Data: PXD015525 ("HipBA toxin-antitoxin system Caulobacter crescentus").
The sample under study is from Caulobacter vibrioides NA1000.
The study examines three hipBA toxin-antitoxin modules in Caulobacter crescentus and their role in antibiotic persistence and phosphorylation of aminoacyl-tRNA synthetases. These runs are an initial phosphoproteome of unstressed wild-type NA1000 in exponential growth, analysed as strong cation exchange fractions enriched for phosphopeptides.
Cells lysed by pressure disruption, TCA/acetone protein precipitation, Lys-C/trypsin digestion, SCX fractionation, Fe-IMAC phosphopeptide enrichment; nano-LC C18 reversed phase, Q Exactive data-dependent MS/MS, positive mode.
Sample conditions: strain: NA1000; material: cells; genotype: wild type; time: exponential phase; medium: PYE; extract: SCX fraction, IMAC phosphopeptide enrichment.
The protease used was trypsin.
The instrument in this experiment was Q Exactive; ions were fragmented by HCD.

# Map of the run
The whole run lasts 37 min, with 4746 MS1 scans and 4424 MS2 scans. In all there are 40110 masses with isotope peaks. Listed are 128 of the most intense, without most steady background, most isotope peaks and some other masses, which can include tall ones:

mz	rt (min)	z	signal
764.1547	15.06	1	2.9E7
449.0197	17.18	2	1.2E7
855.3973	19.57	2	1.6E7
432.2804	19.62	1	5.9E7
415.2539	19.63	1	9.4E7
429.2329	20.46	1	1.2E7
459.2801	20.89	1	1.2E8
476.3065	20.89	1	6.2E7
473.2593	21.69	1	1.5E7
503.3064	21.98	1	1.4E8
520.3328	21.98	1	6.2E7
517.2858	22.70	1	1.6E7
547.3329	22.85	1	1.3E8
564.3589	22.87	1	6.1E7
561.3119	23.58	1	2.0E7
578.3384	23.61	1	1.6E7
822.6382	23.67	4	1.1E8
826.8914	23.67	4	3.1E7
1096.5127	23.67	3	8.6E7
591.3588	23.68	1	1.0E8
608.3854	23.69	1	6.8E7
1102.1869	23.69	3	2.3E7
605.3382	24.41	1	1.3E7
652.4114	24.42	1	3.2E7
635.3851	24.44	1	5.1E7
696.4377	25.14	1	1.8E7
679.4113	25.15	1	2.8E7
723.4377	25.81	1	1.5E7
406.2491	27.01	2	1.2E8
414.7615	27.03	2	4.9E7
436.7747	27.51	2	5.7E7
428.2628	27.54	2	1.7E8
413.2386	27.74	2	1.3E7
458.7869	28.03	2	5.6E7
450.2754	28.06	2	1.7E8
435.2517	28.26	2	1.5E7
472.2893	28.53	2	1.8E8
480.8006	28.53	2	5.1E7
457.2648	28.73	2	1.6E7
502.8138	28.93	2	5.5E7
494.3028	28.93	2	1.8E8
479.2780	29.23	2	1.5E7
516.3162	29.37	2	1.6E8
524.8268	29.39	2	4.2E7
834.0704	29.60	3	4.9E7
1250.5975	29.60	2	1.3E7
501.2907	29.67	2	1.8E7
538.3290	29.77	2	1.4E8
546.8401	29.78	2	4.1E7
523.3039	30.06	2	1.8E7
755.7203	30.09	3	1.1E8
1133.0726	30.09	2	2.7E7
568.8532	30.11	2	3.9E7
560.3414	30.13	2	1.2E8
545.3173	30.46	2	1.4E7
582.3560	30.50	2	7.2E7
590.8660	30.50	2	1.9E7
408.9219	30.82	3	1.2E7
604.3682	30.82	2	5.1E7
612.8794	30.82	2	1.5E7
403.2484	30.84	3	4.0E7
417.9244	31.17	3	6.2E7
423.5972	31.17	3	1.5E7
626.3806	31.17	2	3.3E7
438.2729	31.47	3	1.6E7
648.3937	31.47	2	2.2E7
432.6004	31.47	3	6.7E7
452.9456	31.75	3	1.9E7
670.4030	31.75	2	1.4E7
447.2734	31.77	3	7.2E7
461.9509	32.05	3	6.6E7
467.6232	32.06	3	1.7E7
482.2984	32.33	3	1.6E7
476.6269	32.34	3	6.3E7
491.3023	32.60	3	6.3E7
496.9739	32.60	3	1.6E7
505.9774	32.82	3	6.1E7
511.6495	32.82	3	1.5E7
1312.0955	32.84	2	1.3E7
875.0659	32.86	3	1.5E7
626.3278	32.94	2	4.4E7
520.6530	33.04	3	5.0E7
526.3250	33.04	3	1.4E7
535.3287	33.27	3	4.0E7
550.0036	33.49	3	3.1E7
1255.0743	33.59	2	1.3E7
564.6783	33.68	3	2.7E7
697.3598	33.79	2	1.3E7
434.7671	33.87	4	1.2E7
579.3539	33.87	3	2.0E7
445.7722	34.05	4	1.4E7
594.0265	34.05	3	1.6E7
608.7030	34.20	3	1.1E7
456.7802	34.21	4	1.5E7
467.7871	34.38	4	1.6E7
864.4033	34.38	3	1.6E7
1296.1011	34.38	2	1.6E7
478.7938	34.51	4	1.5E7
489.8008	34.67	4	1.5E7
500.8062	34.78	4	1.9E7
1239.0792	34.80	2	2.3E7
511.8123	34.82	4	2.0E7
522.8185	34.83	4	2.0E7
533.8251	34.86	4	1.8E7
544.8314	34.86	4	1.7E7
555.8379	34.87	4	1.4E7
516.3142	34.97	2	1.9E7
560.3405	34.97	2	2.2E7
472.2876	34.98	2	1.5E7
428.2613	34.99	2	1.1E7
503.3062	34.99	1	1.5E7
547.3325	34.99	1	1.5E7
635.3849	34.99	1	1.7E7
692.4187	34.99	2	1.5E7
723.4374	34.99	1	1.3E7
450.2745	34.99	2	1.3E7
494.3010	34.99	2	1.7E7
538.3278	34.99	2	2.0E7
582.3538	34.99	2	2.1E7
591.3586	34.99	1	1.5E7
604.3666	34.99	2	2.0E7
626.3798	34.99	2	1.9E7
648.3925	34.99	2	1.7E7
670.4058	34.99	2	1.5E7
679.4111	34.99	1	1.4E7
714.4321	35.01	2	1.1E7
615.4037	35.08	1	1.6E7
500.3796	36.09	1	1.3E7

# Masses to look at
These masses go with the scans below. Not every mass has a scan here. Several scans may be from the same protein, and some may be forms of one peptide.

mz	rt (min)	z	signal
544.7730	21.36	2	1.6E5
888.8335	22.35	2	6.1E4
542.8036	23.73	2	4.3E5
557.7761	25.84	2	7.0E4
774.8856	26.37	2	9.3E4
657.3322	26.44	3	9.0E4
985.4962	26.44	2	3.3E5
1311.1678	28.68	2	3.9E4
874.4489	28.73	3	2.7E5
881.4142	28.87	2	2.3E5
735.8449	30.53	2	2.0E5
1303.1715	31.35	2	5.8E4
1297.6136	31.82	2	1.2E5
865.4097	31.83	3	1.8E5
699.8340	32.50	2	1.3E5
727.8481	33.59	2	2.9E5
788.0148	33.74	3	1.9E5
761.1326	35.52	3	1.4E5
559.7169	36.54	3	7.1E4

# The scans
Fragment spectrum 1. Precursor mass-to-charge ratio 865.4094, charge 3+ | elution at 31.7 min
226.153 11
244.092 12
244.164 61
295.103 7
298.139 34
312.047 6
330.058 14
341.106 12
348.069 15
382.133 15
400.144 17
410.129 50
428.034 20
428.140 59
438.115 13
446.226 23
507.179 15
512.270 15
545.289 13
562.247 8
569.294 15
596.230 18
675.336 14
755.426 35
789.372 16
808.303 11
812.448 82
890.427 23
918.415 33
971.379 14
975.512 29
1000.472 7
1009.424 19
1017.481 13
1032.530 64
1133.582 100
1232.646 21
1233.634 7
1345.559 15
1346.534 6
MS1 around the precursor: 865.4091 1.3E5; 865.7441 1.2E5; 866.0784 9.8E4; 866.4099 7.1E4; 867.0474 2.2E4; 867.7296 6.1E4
Interpreted peaks: {"y2": 244.164, "y4": 446.226, "y5": 545.289, "y7": 755.426, "y8": 812.448, "y9": 975.512, "y10": 1032.530, "y11": 1133.582, "y12": 1232.646, "b2": 244.092, "y2-H2O": 226.153, "b4-NH3": 341.106, "b5-NH3": 428.140, "b7-NH3": 596.230, "b13-NH3": 1345.559, "int(PAE)": 298.139, "int(PLVSD)": 512.270, "int(PAETY)": 562.247, "int(PAETYL)": 675.336}
Possible peptides:
* QDGGSPAETYLNEVTGYGPLVSDPK [90%]

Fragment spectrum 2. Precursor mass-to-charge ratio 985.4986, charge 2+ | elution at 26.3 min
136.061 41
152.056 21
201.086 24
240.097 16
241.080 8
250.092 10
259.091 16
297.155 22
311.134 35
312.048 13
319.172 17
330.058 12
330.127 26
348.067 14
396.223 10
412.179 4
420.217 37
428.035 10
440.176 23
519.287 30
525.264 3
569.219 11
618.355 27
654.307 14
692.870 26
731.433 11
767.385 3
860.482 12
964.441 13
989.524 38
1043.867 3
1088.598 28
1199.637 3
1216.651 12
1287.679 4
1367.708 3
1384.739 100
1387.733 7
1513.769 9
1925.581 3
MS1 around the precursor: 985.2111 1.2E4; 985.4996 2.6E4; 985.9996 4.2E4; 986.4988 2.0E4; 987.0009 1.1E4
Interpreted peaks: {"y3": 319.172, "y4": 420.217, "y5": 519.287, "y6": 618.355, "y7": 731.433, "y8": 860.482, "y9": 989.524, "y10": 1088.598, "y11": 1216.651, "y12": 1287.679, "y13": 1384.739, "y13²⁺": 692.870, "y14": 1513.769, "y11-NH3": 1199.637, "y13-NH3": 1367.708, "b2-NH3": 240.097, "b3-NH3": 311.134, "b4-NH3": 440.176, "b5-NH3": 569.219, "b9-NH3": 964.441, "int(AE)": 201.086, "int(EE-H2O)": 241.080, "int(EE)": 259.091, "int(PAQ)": 297.155, "int(AEE)": 330.127, "int(PAQV)": 396.223, "int(PAQVE)": 525.264, "int(PAQVEE)": 654.307}
Possible peptides:
* QQAEEPAQVEEIVVTGSR [99%]

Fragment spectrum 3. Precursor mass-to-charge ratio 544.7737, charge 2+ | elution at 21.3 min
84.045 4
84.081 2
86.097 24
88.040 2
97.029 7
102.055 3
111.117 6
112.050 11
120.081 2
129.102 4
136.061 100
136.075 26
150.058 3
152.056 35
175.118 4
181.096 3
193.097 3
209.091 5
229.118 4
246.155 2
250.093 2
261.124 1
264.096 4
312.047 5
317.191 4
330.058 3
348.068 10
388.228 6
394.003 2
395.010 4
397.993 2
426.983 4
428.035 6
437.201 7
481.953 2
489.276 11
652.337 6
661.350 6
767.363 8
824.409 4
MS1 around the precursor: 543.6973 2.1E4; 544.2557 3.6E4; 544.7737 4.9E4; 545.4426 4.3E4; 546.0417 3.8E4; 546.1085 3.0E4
Interpreted peaks: {"y1": 175.118, "y2": 246.155, "y3": 317.191, "y4": 388.228, "y5": 489.276, "y6": 652.337, "y7": 767.363, "b2": 209.091, "b4": 437.201, "a1": 84.045, "a2": 181.096, "L/I immonium": 86.097, "D immonium": 88.040, "Y immonium": 136.075}
Possible peptides:
* (-17.03)-QPIDYTAAAR [99%]

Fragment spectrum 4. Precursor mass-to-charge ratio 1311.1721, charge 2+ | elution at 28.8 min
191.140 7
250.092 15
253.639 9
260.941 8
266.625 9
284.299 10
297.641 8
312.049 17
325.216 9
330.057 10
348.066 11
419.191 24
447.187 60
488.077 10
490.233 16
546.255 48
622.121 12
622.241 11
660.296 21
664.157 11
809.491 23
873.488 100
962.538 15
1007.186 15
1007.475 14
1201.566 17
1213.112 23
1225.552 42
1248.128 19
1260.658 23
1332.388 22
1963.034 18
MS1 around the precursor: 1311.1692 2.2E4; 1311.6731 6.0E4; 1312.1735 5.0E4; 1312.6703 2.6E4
Interpreted peaks: {"y9": 873.488, "y13": 1260.658, "b4": 447.187, "b5": 546.255, "b6": 660.296, "y9-CH4SO": 809.491, "a4": 419.191, "int(PYTGA)": 490.233}
Possible peptides:
* (-17.03)-QTAYVNPYTGAVLGTTQPGGVM(+15.99)GVIK [60%]

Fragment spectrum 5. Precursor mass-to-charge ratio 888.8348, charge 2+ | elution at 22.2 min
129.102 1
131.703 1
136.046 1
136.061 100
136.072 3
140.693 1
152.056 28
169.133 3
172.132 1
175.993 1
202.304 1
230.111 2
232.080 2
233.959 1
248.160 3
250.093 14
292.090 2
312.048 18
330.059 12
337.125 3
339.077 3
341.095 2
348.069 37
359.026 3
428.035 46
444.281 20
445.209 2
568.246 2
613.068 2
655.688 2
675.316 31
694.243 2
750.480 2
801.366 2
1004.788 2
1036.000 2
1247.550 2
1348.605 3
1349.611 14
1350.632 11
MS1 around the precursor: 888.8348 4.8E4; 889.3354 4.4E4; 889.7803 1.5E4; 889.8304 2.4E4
Interpreted peaks: -
Possible peptides: none found

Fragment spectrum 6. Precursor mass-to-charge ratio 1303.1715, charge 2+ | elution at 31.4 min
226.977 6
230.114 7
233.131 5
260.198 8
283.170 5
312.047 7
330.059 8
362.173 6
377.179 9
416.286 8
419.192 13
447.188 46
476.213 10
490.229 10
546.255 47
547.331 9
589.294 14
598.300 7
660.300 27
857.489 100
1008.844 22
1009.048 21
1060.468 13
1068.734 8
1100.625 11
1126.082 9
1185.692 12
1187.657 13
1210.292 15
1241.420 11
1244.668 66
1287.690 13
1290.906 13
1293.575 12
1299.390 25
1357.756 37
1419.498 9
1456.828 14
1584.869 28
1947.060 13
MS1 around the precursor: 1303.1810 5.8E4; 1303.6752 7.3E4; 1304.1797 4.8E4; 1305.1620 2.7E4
Interpreted peaks: {"y2": 260.198, "y4": 416.286, "y5": 547.331, "y9": 857.489, "y12": 1187.657, "y13": 1244.668, "y14": 1357.756, "y15": 1456.828, "y17": 1584.869, "b4": 447.188, "b5": 546.255, "b6": 660.300, "b10-H2O": 1060.468, "a4": 419.192, "int(TQ)": 230.114, "int(PYT)": 362.173, "int(NPYT)": 476.213, "int(PYTGA)": 490.229}
Possible peptides:
* (-17.03)-QTAYVNPYTGAVLGTTQPGGVMGVIK [90%]

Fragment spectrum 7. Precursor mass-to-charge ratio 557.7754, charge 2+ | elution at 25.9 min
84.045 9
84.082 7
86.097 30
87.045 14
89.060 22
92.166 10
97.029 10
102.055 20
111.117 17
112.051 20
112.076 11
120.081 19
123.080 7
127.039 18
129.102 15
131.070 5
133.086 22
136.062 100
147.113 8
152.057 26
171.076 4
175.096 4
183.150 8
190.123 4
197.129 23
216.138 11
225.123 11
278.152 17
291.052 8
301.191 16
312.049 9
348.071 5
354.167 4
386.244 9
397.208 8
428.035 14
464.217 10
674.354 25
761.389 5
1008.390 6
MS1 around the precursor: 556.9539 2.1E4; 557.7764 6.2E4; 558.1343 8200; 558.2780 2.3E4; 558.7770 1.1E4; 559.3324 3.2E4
Interpreted peaks: {"y1": 147.113, "y2": 278.152, "y4": 464.217, "y6": 674.354, "y7": 761.389, "b2": 225.123, "b3": 354.167, "y1-H2O": 129.102, "a1": 84.045, "a2": 197.129, "int(PIAD)": 397.208, "K-NH3 immonium": 84.082, "L/I immonium": 86.097, "E immonium": 102.055}
Possible peptides:
* (-17.03)-QIESPIADMK [99%]

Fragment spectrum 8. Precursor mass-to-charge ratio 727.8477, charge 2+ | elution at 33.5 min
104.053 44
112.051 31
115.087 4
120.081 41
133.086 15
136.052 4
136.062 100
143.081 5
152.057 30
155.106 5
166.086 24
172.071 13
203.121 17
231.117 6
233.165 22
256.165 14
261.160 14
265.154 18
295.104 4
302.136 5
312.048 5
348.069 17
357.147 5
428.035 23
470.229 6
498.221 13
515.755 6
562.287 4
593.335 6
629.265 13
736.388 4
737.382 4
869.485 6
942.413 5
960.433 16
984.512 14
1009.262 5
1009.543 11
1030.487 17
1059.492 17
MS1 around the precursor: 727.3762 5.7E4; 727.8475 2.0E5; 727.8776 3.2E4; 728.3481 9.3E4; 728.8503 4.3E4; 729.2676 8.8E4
Interpreted peaks: {"y1": 166.086, "y2": 265.154, "b2": 261.160, "b5": 562.287, "b9": 960.433, "b10": 1059.492, "b9-H2O": 942.413, "a2": 233.165, "int(AET)": 302.136, "int(PDEGV)": 498.221, "M immonium": 104.053, "F immonium": 120.081}
Possible peptides:
* LFAETPDEGVMVF [99%]

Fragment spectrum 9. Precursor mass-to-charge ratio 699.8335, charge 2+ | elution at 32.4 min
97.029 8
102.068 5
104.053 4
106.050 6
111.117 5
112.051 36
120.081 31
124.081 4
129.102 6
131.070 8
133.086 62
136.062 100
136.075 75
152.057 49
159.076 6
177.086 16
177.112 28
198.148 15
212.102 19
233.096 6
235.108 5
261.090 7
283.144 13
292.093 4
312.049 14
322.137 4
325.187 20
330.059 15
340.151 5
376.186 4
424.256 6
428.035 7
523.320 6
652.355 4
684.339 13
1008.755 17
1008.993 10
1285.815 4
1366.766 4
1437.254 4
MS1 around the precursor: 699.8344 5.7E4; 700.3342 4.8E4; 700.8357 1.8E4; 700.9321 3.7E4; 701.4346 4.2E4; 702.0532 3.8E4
Interpreted peaks: {"y1": 106.050, "y2": 177.086, "y3": 340.151, "b2": 261.090, "b6": 684.339, "y2-H2O": 159.076, "y3-H2O": 322.137, "a2": 233.096, "int(PNL)": 325.187, "int(VEF)": 376.186, "int(PNLV)": 424.256, "M immonium": 104.053, "F immonium": 120.081, "Y immonium": 136.075}
Possible peptides:
* MEPNLVVEFYAS [90%]

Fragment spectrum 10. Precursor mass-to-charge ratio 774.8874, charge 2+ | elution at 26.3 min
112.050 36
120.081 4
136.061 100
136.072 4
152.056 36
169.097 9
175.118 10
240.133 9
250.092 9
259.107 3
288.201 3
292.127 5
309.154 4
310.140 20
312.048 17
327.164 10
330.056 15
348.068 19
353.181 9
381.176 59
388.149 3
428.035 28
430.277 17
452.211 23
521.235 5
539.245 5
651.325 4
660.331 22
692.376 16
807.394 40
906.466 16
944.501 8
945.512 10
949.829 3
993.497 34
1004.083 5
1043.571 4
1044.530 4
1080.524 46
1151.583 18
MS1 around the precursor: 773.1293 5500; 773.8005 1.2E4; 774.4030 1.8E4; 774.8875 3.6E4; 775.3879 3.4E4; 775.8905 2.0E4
Interpreted peaks: {"y1": 175.118, "y2": 288.201, "y4": 430.277, "y6": 692.376, "y7": 807.394, "y8": 906.466, "y9": 993.497, "y10": 1080.524, "y11": 1151.583, "y13²⁺": 660.331, "b3": 327.164, "y13-H2O²⁺": 651.325, "b3-H2O": 309.154, "b3-NH3": 310.140, "b4-NH3": 381.176, "b5-NH3": 452.211, "b6-NH3": 539.245, "int(PA)": 169.097, "int(PAA)": 240.133, "F immonium": 120.081}
Possible peptides:
* QTPAASSVDFDAALR [99%]

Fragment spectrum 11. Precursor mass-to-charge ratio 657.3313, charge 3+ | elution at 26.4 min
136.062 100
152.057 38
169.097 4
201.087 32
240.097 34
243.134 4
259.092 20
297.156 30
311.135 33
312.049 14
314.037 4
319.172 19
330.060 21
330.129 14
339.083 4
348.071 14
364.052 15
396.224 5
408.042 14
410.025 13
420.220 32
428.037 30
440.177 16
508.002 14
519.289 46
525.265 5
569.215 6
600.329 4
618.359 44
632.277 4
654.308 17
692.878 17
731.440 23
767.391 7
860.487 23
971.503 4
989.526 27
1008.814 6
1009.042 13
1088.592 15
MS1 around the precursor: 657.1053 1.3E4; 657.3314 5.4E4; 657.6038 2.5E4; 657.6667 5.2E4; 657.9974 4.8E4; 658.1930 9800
The same neutral mass as scan 2, in a different charge state and at about the same time. Recurring here: scan 2's y4, y5, y6, y7, y8, y9, y10 and y13²⁺.
Interpreted peaks: {"y3": 319.172, "y4": 420.220, "y5": 519.289, "y6": 618.359, "y7": 731.440, "y8": 860.487, "y9": 989.526, "y10": 1088.592, "y13²⁺": 692.878, "b2-NH3": 240.097, "b3-NH3": 311.135, "b4-NH3": 440.177, "b5-NH3": 569.215, "int(PA)": 169.097, "int(AE)": 201.087, "int(EI)": 243.134, "int(EE)": 259.092, "int(PAQ)": 297.156, "int(AEE)": 330.129, "int(PAQV)": 396.224, "int(PAQVE)": 525.265, "int(PAQVEE)": 654.308}
Possible peptides:
* QQAEEPAQVEEIVVTGSR [99%]

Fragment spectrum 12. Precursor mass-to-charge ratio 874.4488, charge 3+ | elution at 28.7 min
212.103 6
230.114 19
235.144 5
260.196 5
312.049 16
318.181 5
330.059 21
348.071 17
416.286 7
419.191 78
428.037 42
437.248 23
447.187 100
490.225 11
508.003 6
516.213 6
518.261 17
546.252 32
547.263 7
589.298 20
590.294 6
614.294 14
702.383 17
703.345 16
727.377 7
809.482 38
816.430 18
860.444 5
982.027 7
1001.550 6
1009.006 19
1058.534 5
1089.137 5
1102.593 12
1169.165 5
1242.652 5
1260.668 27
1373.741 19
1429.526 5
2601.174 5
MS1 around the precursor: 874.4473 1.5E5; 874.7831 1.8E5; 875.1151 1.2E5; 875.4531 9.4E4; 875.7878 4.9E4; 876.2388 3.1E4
Compared with scan 6, the neutral mass is about 16.00 Da heavier. Recurring here: scan 6's b4, b5, y2 and y4. Moved by the same mass: that scan's y13 to 1260.668, y14 to 1373.741.
Interpreted peaks: {"y2": 260.196, "y4": 416.286, "y9²⁺": 437.248, "y10": 1001.550, "y11": 1102.593, "y13": 1260.668, "y14": 1373.741, "b4": 447.187, "b5": 546.252, "y7-NH3": 702.383, "y9-CH4SO": 809.482, "y13-H2O": 1242.652, "a4": 419.191, "a5": 518.261, "int(PGG)": 212.103, "int(TGA)": 230.114, "int(PYTGAV)": 589.298}
Possible peptides:
* (-17.03)-QTAYVNPYTGAVLGTTQPGGVM(+15.99)GVIK [90%]

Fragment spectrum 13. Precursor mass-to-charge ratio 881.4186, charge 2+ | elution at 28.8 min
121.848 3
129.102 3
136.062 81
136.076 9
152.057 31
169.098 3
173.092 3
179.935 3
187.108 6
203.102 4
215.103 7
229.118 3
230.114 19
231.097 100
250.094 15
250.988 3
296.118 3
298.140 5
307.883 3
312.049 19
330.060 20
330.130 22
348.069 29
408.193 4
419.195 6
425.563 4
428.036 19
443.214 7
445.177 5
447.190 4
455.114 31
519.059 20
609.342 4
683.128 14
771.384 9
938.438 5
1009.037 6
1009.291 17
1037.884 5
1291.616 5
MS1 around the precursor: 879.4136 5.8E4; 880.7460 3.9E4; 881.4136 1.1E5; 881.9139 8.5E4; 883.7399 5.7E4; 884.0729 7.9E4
Interpreted peaks: {"y2": 231.097, "b2": 215.103, "b3": 330.130, "b4": 443.214, "b7": 771.384, "a2": 187.108}
Possible peptides:
* DVDLSQIQGLDLSM(+15.99)PD [55%]

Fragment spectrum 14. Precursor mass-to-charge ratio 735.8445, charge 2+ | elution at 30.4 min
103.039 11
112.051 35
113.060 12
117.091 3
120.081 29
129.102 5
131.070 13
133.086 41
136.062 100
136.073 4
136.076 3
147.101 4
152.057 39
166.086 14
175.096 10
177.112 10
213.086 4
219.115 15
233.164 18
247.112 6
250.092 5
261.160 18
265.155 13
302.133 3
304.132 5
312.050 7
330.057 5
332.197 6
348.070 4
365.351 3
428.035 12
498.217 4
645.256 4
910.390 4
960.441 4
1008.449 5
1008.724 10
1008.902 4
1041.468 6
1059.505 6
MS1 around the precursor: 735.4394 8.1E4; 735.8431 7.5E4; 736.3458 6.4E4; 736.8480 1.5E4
Relative to scan 8, this peptide measures about 15.99 Da heavier. Shared peaks include scan 8's b2, b10, y1 and y2.
Interpreted peaks: {"y1": 166.086, "y2": 265.155, "b2": 261.160, "b3": 332.197, "b10": 1059.505, "a2": 233.164, "int(AET)": 302.133, "int(GVM(+15.99))": 304.132, "int(PDEGV)": 498.217, "int(PDEGVM(+15.99))": 645.256, "F immonium": 120.081}
Possible peptides:
* LFAETPDEGVM(+15.99)VF [99%]

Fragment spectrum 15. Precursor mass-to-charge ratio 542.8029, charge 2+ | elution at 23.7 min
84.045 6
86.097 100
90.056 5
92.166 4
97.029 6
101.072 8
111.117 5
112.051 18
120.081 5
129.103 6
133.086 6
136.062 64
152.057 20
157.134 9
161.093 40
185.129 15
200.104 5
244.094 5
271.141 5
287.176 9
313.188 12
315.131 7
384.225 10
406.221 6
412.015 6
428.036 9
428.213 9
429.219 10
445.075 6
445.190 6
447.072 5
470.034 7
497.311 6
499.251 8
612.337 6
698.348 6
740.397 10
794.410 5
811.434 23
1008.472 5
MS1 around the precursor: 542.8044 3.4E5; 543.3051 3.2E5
Interpreted peaks: {"y1": 90.056, "y2": 161.093, "b2": 185.129, "b3": 313.188, "b4": 384.225, "b5": 497.311, "b6": 612.337, "b7": 740.397, "b8": 811.434, "b8-NH3": 794.410, "a2": 157.134, "int(AQ)": 200.104, "int(DQ)": 244.094, "int(AQA)": 271.141, "int(DQA)": 315.131, "int(QAID)": 428.213, "Q-NH3 immonium": 84.045, "L/I immonium": 86.097, "Q immonium": 101.072}
Possible peptides:
* IAQAIDQALAA [99%]

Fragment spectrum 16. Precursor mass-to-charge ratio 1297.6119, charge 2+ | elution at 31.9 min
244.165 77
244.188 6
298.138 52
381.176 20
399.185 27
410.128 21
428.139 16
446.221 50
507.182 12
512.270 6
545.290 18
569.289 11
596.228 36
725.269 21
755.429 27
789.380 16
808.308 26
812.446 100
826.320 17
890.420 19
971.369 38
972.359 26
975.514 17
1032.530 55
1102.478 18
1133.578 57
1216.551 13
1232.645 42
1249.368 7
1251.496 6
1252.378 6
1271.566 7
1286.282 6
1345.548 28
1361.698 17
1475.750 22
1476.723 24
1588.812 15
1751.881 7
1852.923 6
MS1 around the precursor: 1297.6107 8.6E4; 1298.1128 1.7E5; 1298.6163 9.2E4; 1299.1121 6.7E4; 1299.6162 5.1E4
Same neutral mass as scan 1, at another charge and at about the same time. Shared peaks include that scan's y4, y5, y7, y8, y9, y10, y11 and y12.
Interpreted peaks: {"y2": 244.165, "y4": 446.221, "y5": 545.290, "y7": 755.429, "y8": 812.446, "y9": 975.514, "y10": 1032.530, "y11": 1133.578, "y12": 1232.645, "y13": 1361.698, "y15": 1588.812, "y16": 1751.881, "y17": 1852.923, "b5-NH3": 428.139, "b7-NH3": 596.228, "b8-NH3": 725.269, "b9-NH3": 826.320, "b13-NH3": 1345.548, "int(PAE)": 298.138, "int(PAET)": 399.185, "int(PLVSD)": 512.270}
Possible peptides:
* QDGGSPAETYLNEVTGYGPLVSDPK [99%]

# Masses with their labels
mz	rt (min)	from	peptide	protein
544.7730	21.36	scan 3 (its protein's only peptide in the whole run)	(-17.03)-QPIDYTAAAR	Aminopeptidase (A0A0H3CBT6) (rests on one peptide)
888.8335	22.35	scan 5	unlabelled	-
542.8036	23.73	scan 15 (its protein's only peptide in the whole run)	IAQAIDQALAA	FrnE protein (A0A0H3C932) (rests on one peptide)
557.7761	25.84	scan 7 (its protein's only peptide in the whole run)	(-17.03)-QIESPIADMK	pepA (rests on one peptide)
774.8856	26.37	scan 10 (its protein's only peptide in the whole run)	QTPAASSVDFDAALR	AraC-family transcriptional regulator (A0A0H3CAH0) (rests on one peptide)
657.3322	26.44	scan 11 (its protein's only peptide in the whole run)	QQAEEPAQVEEIVVTGSR	TonB-dependent receptor (A0A0H3CBS1) (rests on one peptide)
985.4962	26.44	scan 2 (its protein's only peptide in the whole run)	QQAEEPAQVEEIVVTGSR	TonB-dependent receptor (A0A0H3CBS1) (rests on one peptide)
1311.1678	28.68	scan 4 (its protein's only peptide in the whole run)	(-17.03)-QTAYVNPYTGAVLGTTQPGGVM(+15.99)GVIK (uncertain)	PiuB-related membrane protein (A0A0H3CDU1), if the peptide is right (rests on one peptide)
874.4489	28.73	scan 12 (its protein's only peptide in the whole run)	(-17.03)-QTAYVNPYTGAVLGTTQPGGVM(+15.99)GVIK	PiuB-related membrane protein (A0A0H3CDU1) (rests on one peptide)
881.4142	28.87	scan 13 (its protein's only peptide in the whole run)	DVDLSQIQGLDLSM(+15.99)PD (uncertain)	Pentapeptide repeat protein (A0A0H3CBU5), if the peptide is right (rests on one peptide)
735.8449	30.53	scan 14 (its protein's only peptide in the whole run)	LFAETPDEGVM(+15.99)VF	Feruloyl-CoA synthetase (A0A0H3C4G9) (rests on one peptide)
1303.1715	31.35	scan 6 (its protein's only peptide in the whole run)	(-17.03)-QTAYVNPYTGAVLGTTQPGGVMGVIK	PiuB-related membrane protein (A0A0H3CDU1) (rests on one peptide)
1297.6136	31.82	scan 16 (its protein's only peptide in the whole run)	QDGGSPAETYLNEVTGYGPLVSDPK	dTDP-glucose 4,6-dehydratase (A0A0H3C7C2) (rests on one peptide)
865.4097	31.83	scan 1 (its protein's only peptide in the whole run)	QDGGSPAETYLNEVTGYGPLVSDPK	dTDP-glucose 4,6-dehydratase (A0A0H3C7C2) (rests on one peptide)
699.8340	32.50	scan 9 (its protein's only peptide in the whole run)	MEPNLVVEFYAS	rpsD (rests on one peptide)
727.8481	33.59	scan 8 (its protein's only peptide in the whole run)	LFAETPDEGVMVF	Feruloyl-CoA synthetase (A0A0H3C4G9) (rests on one peptide)
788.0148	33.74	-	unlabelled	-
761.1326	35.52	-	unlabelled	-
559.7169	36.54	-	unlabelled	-